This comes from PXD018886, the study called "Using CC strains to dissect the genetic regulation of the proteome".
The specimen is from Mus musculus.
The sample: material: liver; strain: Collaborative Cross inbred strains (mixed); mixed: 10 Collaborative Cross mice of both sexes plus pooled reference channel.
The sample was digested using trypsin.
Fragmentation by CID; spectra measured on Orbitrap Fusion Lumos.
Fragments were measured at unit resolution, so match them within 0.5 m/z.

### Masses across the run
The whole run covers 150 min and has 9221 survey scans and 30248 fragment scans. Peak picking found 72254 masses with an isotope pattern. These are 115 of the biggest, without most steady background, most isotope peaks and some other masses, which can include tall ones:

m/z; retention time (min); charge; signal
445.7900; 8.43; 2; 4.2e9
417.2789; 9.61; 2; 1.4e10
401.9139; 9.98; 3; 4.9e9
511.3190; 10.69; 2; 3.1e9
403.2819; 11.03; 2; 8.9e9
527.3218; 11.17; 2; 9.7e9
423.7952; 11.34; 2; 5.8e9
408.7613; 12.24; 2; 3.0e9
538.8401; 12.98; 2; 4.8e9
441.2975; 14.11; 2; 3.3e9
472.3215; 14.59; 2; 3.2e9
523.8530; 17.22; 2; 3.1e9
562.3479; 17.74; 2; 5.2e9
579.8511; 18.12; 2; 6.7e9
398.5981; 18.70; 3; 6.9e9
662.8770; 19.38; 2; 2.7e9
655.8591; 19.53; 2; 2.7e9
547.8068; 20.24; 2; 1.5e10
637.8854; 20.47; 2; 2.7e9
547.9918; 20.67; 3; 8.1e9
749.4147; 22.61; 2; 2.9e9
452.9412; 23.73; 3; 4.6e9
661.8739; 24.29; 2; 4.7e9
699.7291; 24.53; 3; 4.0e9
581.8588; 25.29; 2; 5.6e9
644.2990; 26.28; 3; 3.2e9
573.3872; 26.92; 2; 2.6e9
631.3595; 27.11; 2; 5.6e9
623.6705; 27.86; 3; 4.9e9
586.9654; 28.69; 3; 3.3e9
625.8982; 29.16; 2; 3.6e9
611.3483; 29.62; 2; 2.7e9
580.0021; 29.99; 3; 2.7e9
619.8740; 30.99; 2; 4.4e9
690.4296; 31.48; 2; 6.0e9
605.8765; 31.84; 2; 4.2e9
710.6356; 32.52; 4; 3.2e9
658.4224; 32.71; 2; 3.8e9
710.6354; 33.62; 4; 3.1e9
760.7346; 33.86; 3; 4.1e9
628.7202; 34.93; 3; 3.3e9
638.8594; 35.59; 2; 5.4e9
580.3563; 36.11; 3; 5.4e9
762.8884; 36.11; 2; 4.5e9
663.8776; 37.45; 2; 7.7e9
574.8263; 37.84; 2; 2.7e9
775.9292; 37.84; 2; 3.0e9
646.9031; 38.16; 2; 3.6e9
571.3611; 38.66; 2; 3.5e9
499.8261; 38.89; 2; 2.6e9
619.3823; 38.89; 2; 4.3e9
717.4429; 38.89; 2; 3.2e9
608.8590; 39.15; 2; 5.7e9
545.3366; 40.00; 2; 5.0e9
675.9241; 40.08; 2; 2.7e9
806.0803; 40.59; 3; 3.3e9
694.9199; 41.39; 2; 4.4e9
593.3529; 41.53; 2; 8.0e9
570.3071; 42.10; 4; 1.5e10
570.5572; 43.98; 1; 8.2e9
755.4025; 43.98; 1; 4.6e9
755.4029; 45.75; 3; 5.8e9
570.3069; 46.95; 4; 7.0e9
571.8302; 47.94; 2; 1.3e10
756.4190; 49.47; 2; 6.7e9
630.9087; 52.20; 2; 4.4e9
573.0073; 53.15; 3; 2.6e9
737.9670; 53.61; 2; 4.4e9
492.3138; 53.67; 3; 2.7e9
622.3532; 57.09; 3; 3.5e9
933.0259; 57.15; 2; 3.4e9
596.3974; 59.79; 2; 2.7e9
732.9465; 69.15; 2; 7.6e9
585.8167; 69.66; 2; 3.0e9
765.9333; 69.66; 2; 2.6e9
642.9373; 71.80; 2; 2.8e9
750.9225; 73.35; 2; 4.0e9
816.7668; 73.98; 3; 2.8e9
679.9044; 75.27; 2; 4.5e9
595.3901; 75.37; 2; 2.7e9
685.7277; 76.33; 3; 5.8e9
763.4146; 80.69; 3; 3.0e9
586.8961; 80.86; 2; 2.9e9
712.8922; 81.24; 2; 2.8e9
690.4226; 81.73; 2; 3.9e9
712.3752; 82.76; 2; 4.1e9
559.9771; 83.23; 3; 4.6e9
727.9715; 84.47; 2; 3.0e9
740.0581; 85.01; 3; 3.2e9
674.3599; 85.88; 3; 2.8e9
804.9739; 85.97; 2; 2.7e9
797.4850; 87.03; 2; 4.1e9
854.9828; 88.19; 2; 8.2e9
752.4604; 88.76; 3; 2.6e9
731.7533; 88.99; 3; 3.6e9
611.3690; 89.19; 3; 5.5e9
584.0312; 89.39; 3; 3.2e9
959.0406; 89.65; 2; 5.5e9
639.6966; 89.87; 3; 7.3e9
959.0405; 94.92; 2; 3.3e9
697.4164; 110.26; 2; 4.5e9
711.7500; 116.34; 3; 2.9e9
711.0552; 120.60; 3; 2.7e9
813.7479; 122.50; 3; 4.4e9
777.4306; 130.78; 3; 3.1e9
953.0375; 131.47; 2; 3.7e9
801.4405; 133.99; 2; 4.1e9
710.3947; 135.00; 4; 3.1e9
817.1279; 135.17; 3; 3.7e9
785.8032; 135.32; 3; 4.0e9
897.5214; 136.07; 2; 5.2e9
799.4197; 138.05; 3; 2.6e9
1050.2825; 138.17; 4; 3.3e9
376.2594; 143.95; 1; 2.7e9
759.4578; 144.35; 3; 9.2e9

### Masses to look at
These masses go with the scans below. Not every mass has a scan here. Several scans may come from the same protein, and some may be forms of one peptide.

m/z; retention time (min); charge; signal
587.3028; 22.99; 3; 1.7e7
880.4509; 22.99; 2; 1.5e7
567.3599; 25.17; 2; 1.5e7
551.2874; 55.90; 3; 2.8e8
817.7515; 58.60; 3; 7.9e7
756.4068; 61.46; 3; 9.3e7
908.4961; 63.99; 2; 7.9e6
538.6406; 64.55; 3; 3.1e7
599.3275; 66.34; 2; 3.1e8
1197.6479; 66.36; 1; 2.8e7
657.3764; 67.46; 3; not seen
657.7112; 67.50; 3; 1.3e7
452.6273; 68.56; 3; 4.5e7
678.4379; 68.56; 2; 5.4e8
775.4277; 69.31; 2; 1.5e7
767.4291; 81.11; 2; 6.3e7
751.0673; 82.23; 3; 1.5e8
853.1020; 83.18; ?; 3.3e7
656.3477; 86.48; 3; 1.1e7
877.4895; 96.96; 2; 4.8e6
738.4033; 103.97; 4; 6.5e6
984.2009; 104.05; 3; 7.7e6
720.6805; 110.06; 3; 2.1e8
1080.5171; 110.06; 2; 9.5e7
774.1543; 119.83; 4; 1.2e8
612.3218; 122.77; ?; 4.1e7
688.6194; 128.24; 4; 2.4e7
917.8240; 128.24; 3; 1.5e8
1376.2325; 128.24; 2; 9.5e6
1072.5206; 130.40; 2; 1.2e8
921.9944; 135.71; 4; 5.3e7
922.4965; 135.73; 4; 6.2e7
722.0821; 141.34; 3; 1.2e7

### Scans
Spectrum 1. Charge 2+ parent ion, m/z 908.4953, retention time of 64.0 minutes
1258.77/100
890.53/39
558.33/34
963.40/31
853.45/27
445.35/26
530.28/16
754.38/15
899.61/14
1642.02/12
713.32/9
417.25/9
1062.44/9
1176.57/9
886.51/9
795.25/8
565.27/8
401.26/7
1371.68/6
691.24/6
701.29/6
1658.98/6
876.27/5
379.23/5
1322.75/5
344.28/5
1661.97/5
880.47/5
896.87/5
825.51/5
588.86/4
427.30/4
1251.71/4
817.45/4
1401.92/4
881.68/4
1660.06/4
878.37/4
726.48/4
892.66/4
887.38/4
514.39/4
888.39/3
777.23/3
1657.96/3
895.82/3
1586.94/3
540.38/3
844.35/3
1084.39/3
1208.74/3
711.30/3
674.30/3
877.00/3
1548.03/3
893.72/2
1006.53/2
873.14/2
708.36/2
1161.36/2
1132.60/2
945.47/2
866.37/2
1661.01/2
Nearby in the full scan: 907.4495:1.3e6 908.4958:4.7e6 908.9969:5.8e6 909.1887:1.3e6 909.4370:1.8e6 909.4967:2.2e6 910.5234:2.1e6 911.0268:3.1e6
Fragment annotation: 565.27 [y4], 866.37 [y7 +TAE], 963.40 [y8 +P], 1062.44 [y9 +V], 1258.77 [y11 +PV], 1371.68 [y12 +I], 344.28 [b2 +[TMT6plex]-GG], 445.35 [b3 +T], 558.33 [b4 +I], 754.38 [b6 +PV], 853.45 [b7 +V], 1251.71 [b11], 1642.02 [b14 +FQD], 401.26 [y3-NH3], 945.47 [y8-H2O], 427.30 [b3-H2O], 540.38 [b4-H2O], 417.25 [a3], 530.28 [a4], 726.48 [a6], 825.51 [a7], 899.61 [prec-H2O^2]
Putative IDs:
  [TMT6plex]-GGTIPVVPTAEFQDR, 0.99

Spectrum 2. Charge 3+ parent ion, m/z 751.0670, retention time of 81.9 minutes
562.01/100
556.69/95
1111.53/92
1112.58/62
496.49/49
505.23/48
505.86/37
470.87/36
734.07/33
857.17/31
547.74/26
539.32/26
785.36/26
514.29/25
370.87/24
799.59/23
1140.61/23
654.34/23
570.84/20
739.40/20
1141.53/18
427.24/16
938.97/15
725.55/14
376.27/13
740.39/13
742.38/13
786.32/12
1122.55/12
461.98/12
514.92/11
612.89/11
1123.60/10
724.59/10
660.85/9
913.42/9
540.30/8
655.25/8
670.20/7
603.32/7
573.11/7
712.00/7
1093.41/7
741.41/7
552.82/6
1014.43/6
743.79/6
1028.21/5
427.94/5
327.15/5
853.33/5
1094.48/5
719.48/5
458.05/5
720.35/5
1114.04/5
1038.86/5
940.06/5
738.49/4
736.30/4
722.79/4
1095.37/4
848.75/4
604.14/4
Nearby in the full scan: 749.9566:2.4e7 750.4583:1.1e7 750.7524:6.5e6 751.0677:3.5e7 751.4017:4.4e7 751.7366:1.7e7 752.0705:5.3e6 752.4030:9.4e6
Fragment annotation: 376.27 [y1 +K[TMT6plex]], 539.32 [y2 +Y], 654.34 [y3 +D], 785.36 [y4 +M], 913.42 [y5 +Q], 1014.43 [y6 +T], 1111.53 [y7 +P], 556.69 [y7^2], 612.89 [y8^2 +L], 603.32 [b3 +[TMT6plex]-MLE], 370.87 [b4^2 +H], 853.33 [b5 +L], 427.24 [b5^2], 470.87 [b6^2 +S], 514.29 [b7^2 +S], 1140.61 [b8 +L], 570.84 [b8^2], 734.07 [b11^2 +PTQ], 799.59 [b12^2 +M], 857.17 [b13^2 +D], 505.23 [b7-H2O^2], 1122.55 [b8-H2O], 562.01 [b8-H2O^2], 660.85 [b10-H2O^2], 540.30 [y2+i], 655.25 [y3+i], 786.32 [y4+i], 1112.58 [y7+i], 1123.60 [b8-H2O+i], 1141.53 [b8+i]
Putative IDs:
  [TMT6plex]-MLEHLSSLPTQMDYK[TMT6plex], 0.99

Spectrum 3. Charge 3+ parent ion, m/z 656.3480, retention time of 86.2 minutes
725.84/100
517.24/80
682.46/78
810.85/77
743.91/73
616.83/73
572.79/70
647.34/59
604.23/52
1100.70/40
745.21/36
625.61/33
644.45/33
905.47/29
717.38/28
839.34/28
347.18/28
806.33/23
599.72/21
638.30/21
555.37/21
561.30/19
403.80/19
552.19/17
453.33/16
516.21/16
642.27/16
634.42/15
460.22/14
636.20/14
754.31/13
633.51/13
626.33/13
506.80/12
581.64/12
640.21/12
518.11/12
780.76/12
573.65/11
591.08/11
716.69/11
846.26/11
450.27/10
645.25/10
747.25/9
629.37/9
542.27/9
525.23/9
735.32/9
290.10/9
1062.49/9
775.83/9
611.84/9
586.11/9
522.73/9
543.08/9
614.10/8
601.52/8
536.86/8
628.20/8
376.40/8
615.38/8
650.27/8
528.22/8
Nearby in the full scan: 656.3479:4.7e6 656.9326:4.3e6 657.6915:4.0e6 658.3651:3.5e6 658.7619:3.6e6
Fragment annotation: 290.10 [y2 +DR], 347.18 [y3 +G], 460.22 [y4 +L], 517.24 [y5 +G], 604.23 [y6 +S], 717.38 [y7 +L], 1062.49 [y10 +DTE], 616.83 [y12^2 +AV], 735.32 [b5], 806.33 [b6 +A], 905.47 [b7 +V], 561.30 [b9^2 +DT], 625.61 [b10^2 +E], 682.46 [b11^2 +L], 725.84 [b12^2 +S], 754.31 [b13^2 +G], 810.85 [b14^2 +L], 839.34 [b15^2 +G], 650.27 [prec-H2O^3], 518.11 [y5+i]
Putative IDs:
  [TMT6plex]-TASFVAVDTELSGLGDR, 0.99

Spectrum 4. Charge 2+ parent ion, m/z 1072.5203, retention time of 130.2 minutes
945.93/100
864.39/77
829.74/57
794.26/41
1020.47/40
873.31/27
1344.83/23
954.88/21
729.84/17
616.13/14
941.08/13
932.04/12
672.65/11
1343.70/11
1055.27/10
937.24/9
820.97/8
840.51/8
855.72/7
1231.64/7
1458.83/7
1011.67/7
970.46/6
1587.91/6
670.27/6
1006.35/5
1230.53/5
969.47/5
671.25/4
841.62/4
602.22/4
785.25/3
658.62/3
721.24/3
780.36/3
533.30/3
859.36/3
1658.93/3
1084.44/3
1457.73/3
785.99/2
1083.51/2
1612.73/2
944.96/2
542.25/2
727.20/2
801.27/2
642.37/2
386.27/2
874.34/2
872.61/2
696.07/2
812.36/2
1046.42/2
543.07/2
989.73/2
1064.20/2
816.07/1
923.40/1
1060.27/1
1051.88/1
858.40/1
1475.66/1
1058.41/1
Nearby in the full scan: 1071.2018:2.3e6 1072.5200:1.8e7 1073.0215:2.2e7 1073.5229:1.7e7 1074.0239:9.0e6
Fragment annotation: 801.27 [y7], 386.27 [b2 +[TMT6plex]-GV], 533.30 [b3 +F], 670.27 [b4 +H], 727.20 [b5 +G], 840.51 [b6 +I], 969.47 [b7 +E], 1083.51 [b8 +N], 1230.53 [b9 +F], 616.13 [b9^2], 1343.70 [b10 +I], 672.65 [b10^2], 1457.73 [b11 +N], 729.84 [b11^2], 794.26 [b12^2 +E], 829.74 [b13^2 +A], 873.31 [b14^2 +S], 954.88 [b15^2 +Y], 1020.47 [b16^2 +M], 841.62 [b6+i]
Putative IDs:
  [TMT6plex]-GVFHGIENFINEASYMS, 0.99

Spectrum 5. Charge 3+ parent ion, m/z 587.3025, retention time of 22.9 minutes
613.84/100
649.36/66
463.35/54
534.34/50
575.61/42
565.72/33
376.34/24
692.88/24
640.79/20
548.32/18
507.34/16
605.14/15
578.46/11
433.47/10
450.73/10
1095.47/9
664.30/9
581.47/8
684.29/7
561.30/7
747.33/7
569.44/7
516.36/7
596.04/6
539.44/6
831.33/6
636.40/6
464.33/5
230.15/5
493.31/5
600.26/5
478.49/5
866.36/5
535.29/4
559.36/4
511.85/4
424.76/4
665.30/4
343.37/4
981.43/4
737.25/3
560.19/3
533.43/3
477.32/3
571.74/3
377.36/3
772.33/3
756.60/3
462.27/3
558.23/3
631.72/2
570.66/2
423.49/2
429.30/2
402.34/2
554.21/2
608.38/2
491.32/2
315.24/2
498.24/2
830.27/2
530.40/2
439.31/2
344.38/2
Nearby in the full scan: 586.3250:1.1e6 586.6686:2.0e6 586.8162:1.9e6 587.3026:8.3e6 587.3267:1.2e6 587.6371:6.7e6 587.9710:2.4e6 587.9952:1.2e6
Fragment annotation: 376.34 [y1 +K[TMT6plex]], 463.35 [y2 +S], 534.34 [y3 +A], 636.40 [b4], 981.43 [b7 +TED], 491.32 [b7^2], 1095.47 [b8 +N], 548.32 [b8^2], 613.84 [b9^2 +M], 649.36 [b10^2 +A], 692.88 [b11^2 +S], 516.36 [y3-H2O], 605.14 [b9-H2O^2], 640.79 [b10-H2O^2 or b10-NH3^2], 377.36 [y1+i], 464.33 [y2+i], 535.29 [y3+i]
Putative IDs:
  [TMT6plex]-TFSATEDNMASK[TMT6plex], 0.99

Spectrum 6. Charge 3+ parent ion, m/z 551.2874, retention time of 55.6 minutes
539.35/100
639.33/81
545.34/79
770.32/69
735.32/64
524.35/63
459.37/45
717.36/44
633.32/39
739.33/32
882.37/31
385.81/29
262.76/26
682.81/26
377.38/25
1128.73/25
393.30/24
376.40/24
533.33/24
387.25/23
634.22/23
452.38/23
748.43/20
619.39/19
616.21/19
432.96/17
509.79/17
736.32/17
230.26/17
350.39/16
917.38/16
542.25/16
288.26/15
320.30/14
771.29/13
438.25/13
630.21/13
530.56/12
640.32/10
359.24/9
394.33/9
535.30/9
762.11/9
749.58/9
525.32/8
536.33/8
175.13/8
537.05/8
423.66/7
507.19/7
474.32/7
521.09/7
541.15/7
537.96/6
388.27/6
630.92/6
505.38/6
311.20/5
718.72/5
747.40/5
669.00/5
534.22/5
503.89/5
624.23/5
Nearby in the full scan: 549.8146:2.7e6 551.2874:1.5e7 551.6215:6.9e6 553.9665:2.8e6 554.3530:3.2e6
Fragment annotation: 175.13 [y1 +R], 288.26 [y2 +L], 387.25 [y3 +V], 524.35 [y4 +H], 262.76 [y4^2], 639.33 [y5 +D], 320.30 [y5^2], 770.32 [y6 +M], 385.81 [y6^2], 917.38 [y7 +F], 459.37 [y7^2], 509.79 [y8^2 +T], 630.21 [y11^2 +PGS], 393.30 [b1 +[TMT6plex]-Y], 735.32 [b5], 882.37 [b6 +F], 633.32 [b9^2 +MDH], 682.81 [b10^2 +V], 739.33 [b11^2 +L], 616.21 [b4-H2O], 717.36 [b5-H2O], 432.96 [b6-H2O^2], 624.23 [b9-H2O^2], 545.34 [prec-H2O^3], 388.27 [y3+i], 394.33 [b1+i], 525.32 [y4+i], 640.32 [y5+i], 736.32 [b5+i], 771.29 [y6+i]
Putative IDs:
  [TMT6plex]-YPGSTFMDHVLR, 0.99

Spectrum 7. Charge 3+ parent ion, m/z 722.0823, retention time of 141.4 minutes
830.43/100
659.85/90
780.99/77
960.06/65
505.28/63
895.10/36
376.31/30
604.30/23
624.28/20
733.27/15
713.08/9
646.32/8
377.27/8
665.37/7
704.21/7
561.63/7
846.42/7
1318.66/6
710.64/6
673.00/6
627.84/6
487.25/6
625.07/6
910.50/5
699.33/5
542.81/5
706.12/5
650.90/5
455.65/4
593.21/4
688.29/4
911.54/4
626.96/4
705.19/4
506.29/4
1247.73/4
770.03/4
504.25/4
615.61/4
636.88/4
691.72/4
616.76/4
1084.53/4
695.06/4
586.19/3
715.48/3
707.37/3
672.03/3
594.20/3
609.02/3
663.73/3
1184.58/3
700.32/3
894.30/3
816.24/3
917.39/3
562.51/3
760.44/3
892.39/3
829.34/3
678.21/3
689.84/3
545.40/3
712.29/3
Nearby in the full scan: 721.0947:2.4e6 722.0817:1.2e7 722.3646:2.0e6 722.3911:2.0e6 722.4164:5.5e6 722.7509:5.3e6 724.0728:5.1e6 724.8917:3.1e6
Fragment annotation: 376.31 [y1 +K[TMT6plex]], 505.28 [y2 +E], 604.30 [y3 +V], 733.27 [y4 +E], 846.42 [y5 +L], 545.40 [b3 +[TMT6plex]-FPA], 646.32 [b4 +T], 1084.53 [b8], 542.81 [b8^2], 1247.73 [b9 +Y], 624.28 [b9^2], 1318.66 [b10 +A], 659.85 [b10^2], 780.99 [b12^2 +LE], 830.43 [b13^2 +V], 895.10 [b14^2 +E], 487.25 [y2-H2O], 506.29 [y2+i]
Putative IDs:
  [TMT6plex]-FPATPLLDYALEVEK[TMT6plex], 0.99

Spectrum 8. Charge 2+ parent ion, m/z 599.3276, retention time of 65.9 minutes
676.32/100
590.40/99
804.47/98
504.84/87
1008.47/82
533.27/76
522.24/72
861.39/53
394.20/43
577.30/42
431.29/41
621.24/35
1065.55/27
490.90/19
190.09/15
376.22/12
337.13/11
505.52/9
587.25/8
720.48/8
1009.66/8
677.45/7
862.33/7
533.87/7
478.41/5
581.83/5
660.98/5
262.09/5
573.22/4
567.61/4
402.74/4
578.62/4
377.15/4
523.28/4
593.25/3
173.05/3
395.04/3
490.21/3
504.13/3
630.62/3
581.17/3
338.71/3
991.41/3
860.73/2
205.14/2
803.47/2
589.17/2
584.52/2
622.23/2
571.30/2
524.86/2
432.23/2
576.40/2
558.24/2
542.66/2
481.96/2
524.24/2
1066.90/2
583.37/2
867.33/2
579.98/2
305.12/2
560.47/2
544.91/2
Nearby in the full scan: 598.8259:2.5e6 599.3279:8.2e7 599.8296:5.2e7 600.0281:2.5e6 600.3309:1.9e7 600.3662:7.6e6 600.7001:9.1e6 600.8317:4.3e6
Fragment annotation: 190.09 [y2 +GN], 337.13 [y3 +F], 394.20 [y4 +G], 522.24 [y5 +Q], 621.24 [y6 +V], 720.48 [y7 +V], 478.41 [b2 +[TMT6plex]-TF], 577.30 [b3 +V], 676.32 [b4 +V], 804.47 [b5 +Q], 861.39 [b6 +G], 1008.47 [b7 +F], 1065.55 [b8 +G], 173.05 [y2-NH3], 376.22 [y4-H2O], 590.40 [prec-H2O^2], 395.04 [y4+i], 523.28 [y5+i], 622.23 [y6+i], 677.45 [b4+i], 862.33 [b6+i], 1009.66 [b7+i]
Putative IDs:
  [TMT6plex]-TFVVQGFGN, 0.99

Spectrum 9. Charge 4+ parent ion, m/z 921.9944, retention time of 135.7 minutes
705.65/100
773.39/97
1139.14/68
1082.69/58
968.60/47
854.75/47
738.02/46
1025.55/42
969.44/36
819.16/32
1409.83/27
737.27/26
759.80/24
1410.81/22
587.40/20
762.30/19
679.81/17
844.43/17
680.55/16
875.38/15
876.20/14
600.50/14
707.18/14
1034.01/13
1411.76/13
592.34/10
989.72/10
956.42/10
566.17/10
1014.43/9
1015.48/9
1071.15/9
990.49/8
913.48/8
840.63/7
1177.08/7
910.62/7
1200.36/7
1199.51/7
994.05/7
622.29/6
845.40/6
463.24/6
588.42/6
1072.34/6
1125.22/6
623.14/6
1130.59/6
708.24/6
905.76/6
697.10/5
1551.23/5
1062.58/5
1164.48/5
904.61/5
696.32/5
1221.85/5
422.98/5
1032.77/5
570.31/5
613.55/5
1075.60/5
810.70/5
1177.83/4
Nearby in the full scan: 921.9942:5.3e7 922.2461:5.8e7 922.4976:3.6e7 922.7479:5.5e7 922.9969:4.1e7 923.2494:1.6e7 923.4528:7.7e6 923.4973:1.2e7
Fragment annotation: 463.24 [y2 +SK[TMT6plex]], 592.34 [y3 +E], 707.18 [y4 +D], 844.43 [y5 +H], 422.98 [y5^2], 1014.43 [y7 +GL], 1199.51 [y9 +GQ], 600.50 [y9^2], 1409.83 [y11 +PI], 705.65 [y11^2], 762.30 [y12^2 +L], 819.16 [y13^2 +N], 875.38 [y14^2 +L], 989.72 [y16^2 +EV], 1071.15 [y17^2 +Y], 1221.85 [y20^2 +DDA], 587.40 [b1 +[TMT6plex]-K[TMT6plex]], 1130.59 [b6], 566.17 [b6^2], 622.29 [b7^2 +I], 679.81 [b8^2 +D], 737.27 [b9^2 +D], 773.39 [b10^2 +A], 854.75 [b11^2 +Y], 968.60 [b13^2 +EV], 588.42 [b1+i], 708.24 [y4+i], 845.40 [y5+i], 1410.81 [y11+i]
Putative IDs:
  [TMT6plex]-K[TMT6plex]PPMMSIDDAYEVLNLPIGQGLHDESK[TMT6plex], 0.99

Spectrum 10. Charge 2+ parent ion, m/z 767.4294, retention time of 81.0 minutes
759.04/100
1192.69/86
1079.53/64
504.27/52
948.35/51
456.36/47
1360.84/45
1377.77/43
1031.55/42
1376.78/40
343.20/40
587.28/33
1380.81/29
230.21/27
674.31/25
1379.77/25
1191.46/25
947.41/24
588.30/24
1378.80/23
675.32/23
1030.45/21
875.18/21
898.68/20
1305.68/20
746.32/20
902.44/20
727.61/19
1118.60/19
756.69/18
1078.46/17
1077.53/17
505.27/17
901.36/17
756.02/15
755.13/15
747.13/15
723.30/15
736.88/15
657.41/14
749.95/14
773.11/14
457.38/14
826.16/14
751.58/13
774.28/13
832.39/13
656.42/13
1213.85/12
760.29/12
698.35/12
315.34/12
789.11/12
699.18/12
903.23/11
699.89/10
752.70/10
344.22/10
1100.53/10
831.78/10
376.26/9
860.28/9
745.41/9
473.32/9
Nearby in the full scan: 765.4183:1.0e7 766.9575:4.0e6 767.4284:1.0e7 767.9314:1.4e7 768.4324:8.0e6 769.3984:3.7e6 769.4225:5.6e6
Fragment annotation: 504.27 [y4], 860.28 [y7 +VQE], 947.41 [y8 +S], 1078.46 [y9 +M], 1191.46 [y10 +L], 343.20 [b1 +[TMT6plex]-L], 456.36 [b2 +L], 587.28 [b3 +M], 674.31 [b4 +S], 901.36 [b6 +VQ], 1030.45 [b7 +E], 656.42 [b4-H2O], 1100.53 [b8-NH3], 315.34 [a1], 745.41 [a5], 457.38 [b2+i], 505.27 [y4+i]
Putative IDs:
  [TMT6plex]-LLMSVQESLER, 0.99

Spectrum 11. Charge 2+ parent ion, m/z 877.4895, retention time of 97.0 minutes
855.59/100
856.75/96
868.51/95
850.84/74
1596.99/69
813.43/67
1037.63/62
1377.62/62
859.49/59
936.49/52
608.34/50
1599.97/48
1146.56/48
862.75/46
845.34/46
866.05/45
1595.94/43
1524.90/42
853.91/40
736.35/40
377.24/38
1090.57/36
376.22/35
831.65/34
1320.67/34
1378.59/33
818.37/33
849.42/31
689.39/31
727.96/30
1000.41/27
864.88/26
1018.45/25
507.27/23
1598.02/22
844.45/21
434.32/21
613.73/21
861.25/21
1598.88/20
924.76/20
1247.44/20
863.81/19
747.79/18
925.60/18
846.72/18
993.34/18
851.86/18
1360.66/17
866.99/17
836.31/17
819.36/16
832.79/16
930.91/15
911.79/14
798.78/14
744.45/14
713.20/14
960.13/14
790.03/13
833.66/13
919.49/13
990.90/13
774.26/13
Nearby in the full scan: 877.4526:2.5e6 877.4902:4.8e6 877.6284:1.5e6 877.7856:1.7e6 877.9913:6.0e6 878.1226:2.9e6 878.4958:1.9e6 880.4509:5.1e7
Fragment annotation: 376.22 [y1 +K[TMT6plex]], 507.27 [y2 +M], 608.34 [y3 +T], 736.35 [y4 +Q], 849.42 [y5 +L], 936.49 [y6 +S], 1037.63 [y7 +T], 1320.67 [y9 +PW], 1377.62 [y10 +G], 377.24 [b1 +[TMT6plex]-F], 434.32 [b2 +G], 818.37 [b5 +PWT], 1018.45 [b7 +SL], 1146.56 [b8 +Q], 919.49 [y6-NH3], 1000.41 [b7-H2O], 689.39 [y10^2 or a4], 1360.66 [b10-H2O or y10-NH3], 868.51 [prec-H2O^2], 819.36 [b5+i]
Putative IDs:
  [TMT6plex]-FGPWTSLQTMK[TMT6plex], 0.99

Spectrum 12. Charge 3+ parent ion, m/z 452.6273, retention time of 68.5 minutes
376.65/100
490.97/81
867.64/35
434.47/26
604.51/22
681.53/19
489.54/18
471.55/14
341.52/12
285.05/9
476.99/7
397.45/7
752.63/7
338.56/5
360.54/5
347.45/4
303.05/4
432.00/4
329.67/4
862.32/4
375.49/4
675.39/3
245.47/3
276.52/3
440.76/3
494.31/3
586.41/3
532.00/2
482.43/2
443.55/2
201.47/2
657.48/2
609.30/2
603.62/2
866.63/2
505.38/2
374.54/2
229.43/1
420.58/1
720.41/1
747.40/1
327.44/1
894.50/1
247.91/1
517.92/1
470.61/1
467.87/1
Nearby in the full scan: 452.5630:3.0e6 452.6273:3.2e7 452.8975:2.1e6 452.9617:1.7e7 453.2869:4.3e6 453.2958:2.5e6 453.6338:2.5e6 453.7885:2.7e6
Fragment annotation: 489.54 [y2 +IK[TMT6plex]], 245.47 [y2^2], 604.51 [y3 +D], 303.05 [y3^2], 675.39 [y4 +A], 338.56 [y4^2], 285.05 [b4^2], 681.53 [b5 +L], 341.52 [b5^2], 752.63 [b6 +A], 867.64 [b7 +D], 490.97 [b8^2 +I], 586.41 [y3-H2O], 376.65 [y1 or b6^2], 434.47 [b7^2 or y6-H2O^2], 471.55 [b3 or y2-H2O]
Putative IDs:
  [TMT6plex]-LGAPLADIK[TMT6plex], 0.99

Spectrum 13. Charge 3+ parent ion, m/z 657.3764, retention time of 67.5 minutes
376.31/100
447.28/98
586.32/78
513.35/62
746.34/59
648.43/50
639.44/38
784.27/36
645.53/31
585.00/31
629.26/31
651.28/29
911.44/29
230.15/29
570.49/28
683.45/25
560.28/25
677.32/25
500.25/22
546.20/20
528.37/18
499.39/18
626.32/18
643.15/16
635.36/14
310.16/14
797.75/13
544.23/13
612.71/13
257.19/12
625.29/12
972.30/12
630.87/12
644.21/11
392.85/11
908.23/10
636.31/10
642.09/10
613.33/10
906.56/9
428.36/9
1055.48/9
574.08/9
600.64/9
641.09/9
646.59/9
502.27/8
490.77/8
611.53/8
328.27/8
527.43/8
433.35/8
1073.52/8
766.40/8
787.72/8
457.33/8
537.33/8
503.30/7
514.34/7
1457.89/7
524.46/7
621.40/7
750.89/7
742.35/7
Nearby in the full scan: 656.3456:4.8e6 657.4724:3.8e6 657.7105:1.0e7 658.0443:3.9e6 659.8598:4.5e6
Fragment annotation: 376.31 [y1 +K[TMT6plex]], 513.35 [y2 +H], 257.19 [y2^2], 626.32 [y3 +I], 683.45 [y4 +G], 784.27 [y5 +T], 392.85 [y5^2], 500.25 [y7^2 +TL], 612.71 [y9^2 +PE], 546.20 [b4], 746.34 [b6 +LS], 972.30 [b8 +PE], 1073.52 [b9 +T], 537.33 [b9^2], 1457.89 [b13], 766.40 [y5-H2O], 490.77 [y7-H2O^2], 1055.48 [b9-H2O], 585.00 [b10-H2O^2], 635.36 [b11-H2O^2], 528.37 [b9-H2O^2 or b4-H2O], 797.75 [b14^2 or y13-H2O^2], 651.28 [prec-H2O^3], 514.34 [y2+i]
Putative IDs:
  [TMT6plex]-AGGMLSPETLTGIHK[TMT6plex], 0.99

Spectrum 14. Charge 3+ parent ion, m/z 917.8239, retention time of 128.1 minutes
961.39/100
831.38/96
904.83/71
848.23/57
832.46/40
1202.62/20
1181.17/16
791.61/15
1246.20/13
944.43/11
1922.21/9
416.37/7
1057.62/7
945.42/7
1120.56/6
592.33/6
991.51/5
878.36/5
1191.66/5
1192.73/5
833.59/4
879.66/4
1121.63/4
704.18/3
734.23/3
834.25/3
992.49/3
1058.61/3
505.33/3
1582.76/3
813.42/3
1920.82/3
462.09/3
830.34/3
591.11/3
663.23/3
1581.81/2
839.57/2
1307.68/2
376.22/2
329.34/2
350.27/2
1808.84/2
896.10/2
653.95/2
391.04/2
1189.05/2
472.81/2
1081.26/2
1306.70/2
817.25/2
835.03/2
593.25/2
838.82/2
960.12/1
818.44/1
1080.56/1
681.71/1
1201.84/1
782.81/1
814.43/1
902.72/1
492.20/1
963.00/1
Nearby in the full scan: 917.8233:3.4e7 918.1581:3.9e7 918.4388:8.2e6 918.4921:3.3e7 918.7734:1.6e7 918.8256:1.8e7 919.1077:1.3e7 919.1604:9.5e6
Fragment annotation: 376.22 [y1 +K[TMT6plex]], 505.33 [y2 +E], 592.33 [y3 +S], 663.23 [y4 +A], 831.38 [y6 +PA], 416.37 [y6^2], 944.43 [y7 +I], 1057.62 [y8 +L], 878.36 [b6], 991.51 [b7 +L], 1120.56 [b8 +E], 1191.66 [b9 +A], 1306.70 [b10 +D], 1581.81 [b12 +C[Carbamidomethyl]D], 791.61 [b12^2], 848.23 [b13^2 +I], 904.83 [b14^2 +L], 1920.82 [b15 +I], 961.39 [b15^2], 813.42 [y6-H2O], 814.43 [y6-H2O+i], 832.46 [y6+i], 945.42 [y7+i], 992.49 [b7+i], 1058.61 [y8+i]
Putative IDs:
  [TMT6plex]-VYEGSILEADC[Carbamidomethyl]DILIPAASEK[TMT6plex], 0.99

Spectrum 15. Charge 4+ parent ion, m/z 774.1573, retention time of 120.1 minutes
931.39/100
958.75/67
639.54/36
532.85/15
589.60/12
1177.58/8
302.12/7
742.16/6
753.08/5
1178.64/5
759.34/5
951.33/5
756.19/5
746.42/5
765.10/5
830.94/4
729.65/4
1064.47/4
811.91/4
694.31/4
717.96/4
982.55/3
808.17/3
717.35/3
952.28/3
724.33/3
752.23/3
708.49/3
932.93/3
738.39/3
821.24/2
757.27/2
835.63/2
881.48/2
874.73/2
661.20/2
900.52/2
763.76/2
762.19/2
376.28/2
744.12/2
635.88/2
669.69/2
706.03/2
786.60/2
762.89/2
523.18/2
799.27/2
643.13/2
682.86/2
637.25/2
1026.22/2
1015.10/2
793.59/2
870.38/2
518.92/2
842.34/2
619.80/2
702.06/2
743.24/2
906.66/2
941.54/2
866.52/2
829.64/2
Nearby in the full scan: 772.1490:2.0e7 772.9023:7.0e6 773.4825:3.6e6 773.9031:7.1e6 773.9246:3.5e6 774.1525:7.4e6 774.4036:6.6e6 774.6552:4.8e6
Fragment annotation: 302.12 [y3 +PDA], 746.42 [y5 +SK[TMT6plex]], 724.33 [y11^2], 830.94 [y13^2 +GR], 958.75 [y16^2 +PAS], 639.54 [y16^3], 951.33 [b5], 1064.47 [b6 +L], 532.85 [b6^2], 1177.58 [b7 +L], 589.60 [b7^2], 931.39 [b20^3], 952.28 [b5+i], 1178.64 [b7+i]
Putative IDs:
  [TMT6plex]-EYWENLLPASGRPFC[Carbamidomethyl]PSLSK[TMT6plex]PDA with an M+1 precursor, 0.90

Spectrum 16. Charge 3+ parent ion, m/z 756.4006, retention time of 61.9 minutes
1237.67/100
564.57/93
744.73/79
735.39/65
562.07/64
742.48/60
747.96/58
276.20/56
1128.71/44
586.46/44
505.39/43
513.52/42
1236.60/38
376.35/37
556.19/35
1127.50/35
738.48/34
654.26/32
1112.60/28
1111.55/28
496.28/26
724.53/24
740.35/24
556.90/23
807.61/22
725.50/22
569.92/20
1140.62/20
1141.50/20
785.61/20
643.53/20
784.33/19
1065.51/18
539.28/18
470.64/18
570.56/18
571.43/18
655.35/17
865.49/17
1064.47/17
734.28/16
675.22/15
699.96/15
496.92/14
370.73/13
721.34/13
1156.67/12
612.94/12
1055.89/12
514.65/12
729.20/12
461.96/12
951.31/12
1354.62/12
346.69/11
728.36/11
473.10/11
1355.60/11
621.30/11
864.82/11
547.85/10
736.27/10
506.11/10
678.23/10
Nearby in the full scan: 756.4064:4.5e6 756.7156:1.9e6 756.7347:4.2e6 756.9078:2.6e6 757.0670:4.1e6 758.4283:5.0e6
Compared with scan 2, this peptide measures about 16.00 Da heavier. Recurring here: that scan's b4^2, b6^2, b8, y1, y2 and y3. Moved by the same mass, divided by the ion's charge: that scan's b12^2 to 807.61, b13^2 to 864.82, y7 to 1127.50, y7^2 to 564.57, y8^2 to 621.30.
Fragment annotation: 376.35 [y1 +K[TMT6plex]], 539.28 [y2 +Y], 654.26 [y3 +D], 1127.50 [y7], 564.57 [y7^2], 621.30 [y8^2 +L], 740.35 [b4], 370.73 [b4^2], 470.64 [b6^2 +LS], 1140.62 [b8 +SL], 1237.67 [b9 +P], 807.61 [b12^2 +TQM[Oxidation]], 864.82 [b13^2 +D], 784.33 [y4-NH3], 505.39 [b7-H2O^2], 655.35 [y3+i]
Putative IDs:
  [TMT6plex]-MLEHLSSLPTQM[Oxidation]DYK[TMT6plex], 0.98

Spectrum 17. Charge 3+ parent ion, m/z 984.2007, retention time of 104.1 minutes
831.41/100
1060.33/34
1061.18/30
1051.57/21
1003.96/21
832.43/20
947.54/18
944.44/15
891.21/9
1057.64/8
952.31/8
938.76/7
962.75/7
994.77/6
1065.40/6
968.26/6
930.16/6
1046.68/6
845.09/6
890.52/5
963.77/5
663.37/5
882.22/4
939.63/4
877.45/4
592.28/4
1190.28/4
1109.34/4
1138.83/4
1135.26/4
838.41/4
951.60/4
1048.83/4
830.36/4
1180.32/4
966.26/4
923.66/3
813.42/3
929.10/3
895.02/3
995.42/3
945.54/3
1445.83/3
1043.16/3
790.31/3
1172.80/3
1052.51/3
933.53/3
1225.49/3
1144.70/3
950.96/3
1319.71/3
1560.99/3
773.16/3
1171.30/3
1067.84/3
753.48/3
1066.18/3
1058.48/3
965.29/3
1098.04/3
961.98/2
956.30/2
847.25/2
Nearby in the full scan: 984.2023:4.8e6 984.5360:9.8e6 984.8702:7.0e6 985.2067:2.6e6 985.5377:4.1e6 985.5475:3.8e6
Compared with scan 14, the neutral mass is about 199.13 Da heavier. Shared peaks include scan 14's y3, y4, y6, y7 and y8. Shifted by that mass, divided by the ion's charge: scan 14's b8 to 1319.71 (b10 here), b12^2 to 891.21 (b14^2 here), b13^2 to 947.54 (b15^2 here), b14^2 to 1003.96 (b16^2 here).
Fragment annotation: 592.28 [y3 +SEK[TMT6plex]], 663.37 [y4 +A], 831.41 [y6 +PA], 944.44 [y7 +I], 1057.64 [y8 +L], 1445.83 [y11 +C[Carbamidomethyl]DI], 877.45 [b6], 1319.71 [b10], 753.48 [b12^2 +AD], 891.21 [b14^2 +C[Carbamidomethyl]D], 947.54 [b15^2 +I], 1003.96 [b16^2 +L], 1060.33 [b17^2 +I], 1144.70 [b19^2 +PA], 813.42 [y6-H2O], 1051.57 [b17-H2O^2], 832.43 [y6+i], 945.54 [y7+i], 1058.48 [y8+i]
Putative IDs:
  AK[TMT6plex]VYEGSILEADC[Carbamidomethyl]DILIPAASEK[TMT6plex], 0.99

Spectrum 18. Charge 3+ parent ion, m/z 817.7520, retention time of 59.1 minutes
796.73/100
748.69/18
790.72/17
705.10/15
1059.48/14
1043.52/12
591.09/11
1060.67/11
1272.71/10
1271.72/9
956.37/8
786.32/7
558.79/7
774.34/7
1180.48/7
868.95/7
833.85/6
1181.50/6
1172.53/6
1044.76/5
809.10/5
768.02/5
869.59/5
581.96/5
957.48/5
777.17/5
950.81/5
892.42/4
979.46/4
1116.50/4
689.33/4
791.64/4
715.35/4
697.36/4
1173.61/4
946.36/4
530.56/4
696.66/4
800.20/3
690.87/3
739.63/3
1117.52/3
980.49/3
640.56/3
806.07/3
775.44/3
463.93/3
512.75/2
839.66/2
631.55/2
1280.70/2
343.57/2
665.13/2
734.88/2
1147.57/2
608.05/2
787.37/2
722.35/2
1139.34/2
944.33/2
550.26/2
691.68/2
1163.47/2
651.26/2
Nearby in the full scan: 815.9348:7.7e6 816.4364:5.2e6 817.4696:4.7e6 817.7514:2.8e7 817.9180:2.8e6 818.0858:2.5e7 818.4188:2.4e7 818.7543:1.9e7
Fragment annotation: 715.35 [y5], 786.32 [y6 +A], 956.37 [y8 +GL], 1043.52 [y9 +S], 1180.48 [y10 +H], 591.09 [y10^2], 774.34 [b6], 1059.48 [b8 +K[Acetyl]D], 1172.53 [b9 +I], 1271.72 [b10 +V], 705.10 [b11^2 +H], 748.69 [b12^2 +S], 868.95 [b15^2 +GLA], 775.44 [b6+i], 787.37 [y6+i], 957.48 [y8+i], 1060.67 [b8+i], 1173.61 [b9+i], 1181.50 [y10+i]
Putative IDs:
  [TMT6plex]-ISGASEK[Acetyl]DIVHSGLAYTM[Oxidation]ER, 0.90

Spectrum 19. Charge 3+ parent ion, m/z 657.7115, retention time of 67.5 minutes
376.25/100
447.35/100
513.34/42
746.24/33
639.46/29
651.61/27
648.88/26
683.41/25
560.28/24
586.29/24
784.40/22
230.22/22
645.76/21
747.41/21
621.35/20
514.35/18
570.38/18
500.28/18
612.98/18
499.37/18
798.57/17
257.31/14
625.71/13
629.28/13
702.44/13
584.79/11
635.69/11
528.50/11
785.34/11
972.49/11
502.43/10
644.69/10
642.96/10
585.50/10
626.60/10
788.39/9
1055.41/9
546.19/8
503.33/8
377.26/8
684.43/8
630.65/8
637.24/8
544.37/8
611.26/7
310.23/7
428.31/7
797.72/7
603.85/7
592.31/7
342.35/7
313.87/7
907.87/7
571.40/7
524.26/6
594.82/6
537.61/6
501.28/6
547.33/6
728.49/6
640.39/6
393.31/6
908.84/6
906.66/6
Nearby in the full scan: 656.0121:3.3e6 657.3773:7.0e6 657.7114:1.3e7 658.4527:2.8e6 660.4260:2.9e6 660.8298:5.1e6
Fragment annotation: 376.25 [y1 +K[TMT6plex]], 513.34 [y2 +H], 257.31 [y2^2], 313.87 [y3^2 +I], 683.41 [y4 +G], 342.35 [y4^2], 784.40 [y5 +T], 500.28 [y7^2 +TL], 612.98 [y9^2 +PE], 546.19 [b4], 746.24 [b6 +LS], 972.49 [b8 +PE], 603.85 [y9-H2O^2], 584.79 [b10-H2O^2], 651.61 [prec-H2O^3], 377.26 [y1+i], 514.35 [y2+i], 684.43 [y4+i], 747.41 [b6+i], 785.34 [y5+i]
Putative IDs:
  [TMT6plex]-AGGMLSPETLTGIHK[TMT6plex] with an M+1 precursor, 0.99

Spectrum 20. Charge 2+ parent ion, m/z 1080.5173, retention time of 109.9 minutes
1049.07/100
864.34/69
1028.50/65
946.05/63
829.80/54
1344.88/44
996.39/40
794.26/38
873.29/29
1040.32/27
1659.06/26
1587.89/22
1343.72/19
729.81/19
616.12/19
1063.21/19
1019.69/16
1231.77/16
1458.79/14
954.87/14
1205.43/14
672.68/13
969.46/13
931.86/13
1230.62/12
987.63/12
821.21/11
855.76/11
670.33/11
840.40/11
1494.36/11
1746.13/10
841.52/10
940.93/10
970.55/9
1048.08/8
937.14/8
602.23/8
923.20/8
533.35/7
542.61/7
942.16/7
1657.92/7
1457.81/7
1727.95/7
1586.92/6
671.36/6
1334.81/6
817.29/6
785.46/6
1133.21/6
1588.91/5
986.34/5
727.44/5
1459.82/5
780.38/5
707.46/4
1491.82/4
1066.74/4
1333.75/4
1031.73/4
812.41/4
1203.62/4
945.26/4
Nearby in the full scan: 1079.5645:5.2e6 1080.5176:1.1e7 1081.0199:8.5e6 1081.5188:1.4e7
Relative to scan 4, the neutral mass is about 15.99 Da heavier. Recurring here: scan 4's b7, b9, b9^2, b10, b10^2, b11, b12^2 and b13^2. Moved by the same mass: scan 4's y7 to 817.29.
Fragment annotation: 817.29 [y7], 533.35 [b3 +[TMT6plex]-GVF], 670.33 [b4 +H], 727.44 [b5 +G], 840.40 [b6 +I], 969.46 [b7 +E], 1230.62 [b9 +NF], 616.12 [b9^2], 1343.72 [b10 +I], 672.68 [b10^2], 1457.81 [b11 +N], 1586.92 [b12 +E], 794.26 [b12^2], 1657.92 [b13 +A], 829.80 [b13^2], 1727.95 [b14-NH3], 812.41 [a6], 671.36 [b4+i], 970.55 [b7+i]
Putative IDs:
  [TMT6plex]-GVFHGIENFINEASYM[Oxidation]S, 0.99

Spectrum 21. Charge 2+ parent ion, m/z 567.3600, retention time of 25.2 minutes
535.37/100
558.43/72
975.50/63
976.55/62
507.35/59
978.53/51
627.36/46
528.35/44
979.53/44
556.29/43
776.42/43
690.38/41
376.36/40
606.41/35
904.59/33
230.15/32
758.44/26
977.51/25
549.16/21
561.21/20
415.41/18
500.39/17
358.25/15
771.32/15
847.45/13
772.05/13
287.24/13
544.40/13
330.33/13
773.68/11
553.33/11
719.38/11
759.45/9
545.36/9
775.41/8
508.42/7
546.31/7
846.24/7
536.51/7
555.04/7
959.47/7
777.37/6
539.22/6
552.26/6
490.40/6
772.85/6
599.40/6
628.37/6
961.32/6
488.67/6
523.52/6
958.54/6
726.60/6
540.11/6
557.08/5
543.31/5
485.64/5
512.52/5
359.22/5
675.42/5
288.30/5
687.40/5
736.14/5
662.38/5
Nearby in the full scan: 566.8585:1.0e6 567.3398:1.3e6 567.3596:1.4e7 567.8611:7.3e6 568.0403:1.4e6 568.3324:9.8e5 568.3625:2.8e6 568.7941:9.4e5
Fragment annotation: 376.36 [y1 +K[TMT6plex]], 507.35 [y2 +M], 606.41 [y3 +V], 719.38 [y4 +L], 776.42 [y5 +G], 847.45 [y6 +A], 287.24 [b1 +[TMT6plex]-G], 358.25 [b2 +A], 415.41 [b3 +G], 528.35 [b4 +L], 627.36 [b5 +V], 758.44 [b6 +M], 490.40 [y2-NH3], 330.33 [a2], 500.39 [a4], 599.40 [a5], 558.43 [prec-H2O^2], 508.42 [y2+i], 628.37 [b5+i], 777.37 [y5+i]
Putative IDs:
  [TMT6plex]-GAGLVMK[TMT6plex], 0.99

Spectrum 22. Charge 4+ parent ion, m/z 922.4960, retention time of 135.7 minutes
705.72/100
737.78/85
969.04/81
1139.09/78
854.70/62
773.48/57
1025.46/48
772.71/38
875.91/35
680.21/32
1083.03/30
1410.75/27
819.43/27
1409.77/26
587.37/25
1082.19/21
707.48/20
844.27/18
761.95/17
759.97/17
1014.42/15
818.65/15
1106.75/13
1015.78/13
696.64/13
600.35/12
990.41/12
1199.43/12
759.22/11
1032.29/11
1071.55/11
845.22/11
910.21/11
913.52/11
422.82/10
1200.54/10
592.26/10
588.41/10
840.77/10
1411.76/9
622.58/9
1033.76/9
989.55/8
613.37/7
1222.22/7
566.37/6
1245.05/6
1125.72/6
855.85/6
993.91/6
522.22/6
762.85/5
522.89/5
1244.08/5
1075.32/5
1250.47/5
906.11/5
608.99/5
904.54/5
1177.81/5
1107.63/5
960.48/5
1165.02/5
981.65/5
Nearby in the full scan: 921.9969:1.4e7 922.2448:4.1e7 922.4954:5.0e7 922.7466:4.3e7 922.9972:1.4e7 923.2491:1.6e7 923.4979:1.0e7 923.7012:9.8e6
Fragment annotation: 592.26 [y3 +ESK[TMT6plex]], 707.48 [y4 +D], 844.27 [y5 +H], 422.82 [y5^2], 1014.42 [y7 +GL], 1199.43 [y9 +GQ], 600.35 [y9^2], 1409.77 [y11 +PI], 705.72 [y11^2], 761.95 [y12^2 +L], 819.43 [y13^2 +N], 875.91 [y14^2 +L], 989.55 [y16^2 +EV], 1071.55 [y17^2 +Y], 1106.75 [y18^2 +A], 1033.76 [y26^3], 587.37 [b1 +[TMT6plex]-K[TMT6plex]], 522.22 [b5^2], 622.58 [b7^2 +SI], 680.21 [b8^2 +D], 737.78 [b9^2 +D], 772.71 [b10^2 +A], 854.70 [b11^2 +Y], 1082.19 [b15^2], 1139.09 [b16^2 +L], 1025.46 [b14^2 or b5-H2O], 588.41 [b1+i], 845.22 [y5+i], 1200.54 [y9+i], 1410.75 [y11+i]
Putative IDs:
  [TMT6plex]-K[TMT6plex]PPMMSIDDAYEVLNLPIGQGLHDESK[TMT6plex] with an M+2 precursor, 0.50
  [TMT6plex]-K[TMT6plex]PPMMSIDDAYEVLN[Deamidated]LPIGQGLHDESK[TMT6plex] with an M+1 precursor, 0.45

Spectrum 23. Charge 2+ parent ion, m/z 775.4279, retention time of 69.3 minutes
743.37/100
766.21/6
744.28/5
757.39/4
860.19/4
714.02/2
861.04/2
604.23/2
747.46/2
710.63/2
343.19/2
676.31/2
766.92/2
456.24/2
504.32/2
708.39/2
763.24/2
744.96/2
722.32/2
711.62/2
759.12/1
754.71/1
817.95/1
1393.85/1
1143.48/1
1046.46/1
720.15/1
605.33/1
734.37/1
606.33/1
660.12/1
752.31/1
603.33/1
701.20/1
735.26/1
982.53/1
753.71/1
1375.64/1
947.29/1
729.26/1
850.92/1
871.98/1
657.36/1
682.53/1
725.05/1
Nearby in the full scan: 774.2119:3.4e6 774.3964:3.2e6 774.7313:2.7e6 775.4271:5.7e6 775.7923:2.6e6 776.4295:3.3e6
Fragment annotation: 860.19 [y7], 604.23 [y10^2 +LM[Oxidation]S], 343.19 [b1 +[TMT6plex]-L], 743.37 [y6-H2O], 766.21 [prec-H2O^2], 861.04 [y7+i]
Putative IDs:
  [TMT6plex]-LLM[Oxidation]SVQESLER, 0.98

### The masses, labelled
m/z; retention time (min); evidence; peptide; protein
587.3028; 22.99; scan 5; [TMT6plex]-TFSATEDNMASK[TMT6plex]; Bhmt2
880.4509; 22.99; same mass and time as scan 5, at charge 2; [TMT6plex]-TFSATEDNMASK[TMT6plex]; Bhmt2
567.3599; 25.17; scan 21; [TMT6plex]-GAGLVMK[TMT6plex]; Dnajc13
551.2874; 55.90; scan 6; [TMT6plex]-YPGSTFMDHVLR; Acly
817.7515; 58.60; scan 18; [TMT6plex]-ISGASEK[Acetyl]DIVHSGLAYTM[Oxidation]ER; Glud1
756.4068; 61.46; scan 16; [TMT6plex]-MLEHLSSLPTQM[Oxidation]DYK[TMT6plex]; Spcs1
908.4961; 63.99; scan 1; [TMT6plex]-GGTIPVVPTAEFQDR; Glud1
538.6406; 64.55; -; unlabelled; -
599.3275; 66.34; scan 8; [TMT6plex]-TFVVQGFGN; Glud1
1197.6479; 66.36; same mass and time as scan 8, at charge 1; [TMT6plex]-TFVVQGFGN; Glud1
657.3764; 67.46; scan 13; [TMT6plex]-AGGMLSPETLTGIHK[TMT6plex]; Ifi47
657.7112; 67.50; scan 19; [TMT6plex]-AGGMLSPETLTGIHK[TMT6plex] with an M+1 precursor; Ifi47
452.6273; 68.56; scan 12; [TMT6plex]-LGAPLADIK[TMT6plex]; Ifi47
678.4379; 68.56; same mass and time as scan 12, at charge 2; [TMT6plex]-LGAPLADIK[TMT6plex]; Ifi47
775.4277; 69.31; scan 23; [TMT6plex]-LLM[Oxidation]SVQESLER; Glud1
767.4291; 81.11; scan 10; [TMT6plex]-LLMSVQESLER; Glud1
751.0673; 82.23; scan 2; [TMT6plex]-MLEHLSSLPTQMDYK[TMT6plex]; Spcs1
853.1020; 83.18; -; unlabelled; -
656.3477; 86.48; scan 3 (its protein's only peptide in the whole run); [TMT6plex]-TASFVAVDTELSGLGDR; Toe1 (rests on one peptide)
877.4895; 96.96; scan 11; [TMT6plex]-FGPWTSLQTMK[TMT6plex]; Bhmt2
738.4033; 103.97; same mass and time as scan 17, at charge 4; AK[TMT6plex]VYEGSILEADC[Carbamidomethyl]DILIPAASEK[TMT6plex]; Glud1
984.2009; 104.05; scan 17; AK[TMT6plex]VYEGSILEADC[Carbamidomethyl]DILIPAASEK[TMT6plex]; Glud1
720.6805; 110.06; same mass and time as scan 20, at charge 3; [TMT6plex]-GVFHGIENFINEASYM[Oxidation]S; Glud1
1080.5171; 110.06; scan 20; [TMT6plex]-GVFHGIENFINEASYM[Oxidation]S; Glud1
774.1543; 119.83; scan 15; [TMT6plex]-EYWENLLPASGRPFC[Carbamidomethyl]PSLSK[TMT6plex]PDA with an M+1 precursor; Bhmt2
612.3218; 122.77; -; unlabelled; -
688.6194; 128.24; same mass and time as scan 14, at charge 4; [TMT6plex]-VYEGSILEADC[Carbamidomethyl]DILIPAASEK[TMT6plex]; Glud1
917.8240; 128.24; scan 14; [TMT6plex]-VYEGSILEADC[Carbamidomethyl]DILIPAASEK[TMT6plex]; Glud1
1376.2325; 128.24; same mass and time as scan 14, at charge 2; [TMT6plex]-VYEGSILEADC[Carbamidomethyl]DILIPAASEK[TMT6plex]; Glud1
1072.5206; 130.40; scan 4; [TMT6plex]-GVFHGIENFINEASYMS; Glud1
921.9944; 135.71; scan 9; [TMT6plex]-K[TMT6plex]PPMMSIDDAYEVLNLPIGQGLHDESK[TMT6plex]; Dnajc13
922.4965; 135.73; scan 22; [TMT6plex]-K[TMT6plex]PPMMSIDDAYEVLNLPIGQGLHDESK[TMT6plex] with an M+2 precursor (uncertain); Dnajc13
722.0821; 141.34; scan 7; [TMT6plex]-FPATPLLDYALEVEK[TMT6plex]; Acly

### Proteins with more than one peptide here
- Scans 1, 4, 8, 10, 14, 17, 18, 20 and 23: 7 peptides of Glutamate dehydrogenase 1, mitochondrial (Glud1, P26443). These scans cover residues 275-291, 303-311, 364-386, 466-476 and 482-516 of its 558 residues.
- Scans 5, 11 and 15: 3 peptides of S-methylmethionine--homocysteine S-methyltransferase BHMT2 (Bhmt2, Q91WS4). These scans cover residues 75-86, 210-220 and 341-363 of its 363 residues.
- Scans 6 and 7: 2 peptides of ATP-citrate synthase (Acly, Q91V92). These scans cover residues 682-693 and 988-1002 of its 1091 residues.
- Scans 9, 21 and 22: 2 peptides of DnaJ heat shock protein family (Hsp40) member C13 (Dnajc13, D4AFX7). These scans cover residues 580-586 and 1298-1324 of its 2248 residues.
- Scans 12, 13 and 19: 2 peptides of Interferon gamma inducible protein 47 (Ifi47, Q99M59). These scans cover residues 35-49 and 339-347 of its 420 residues.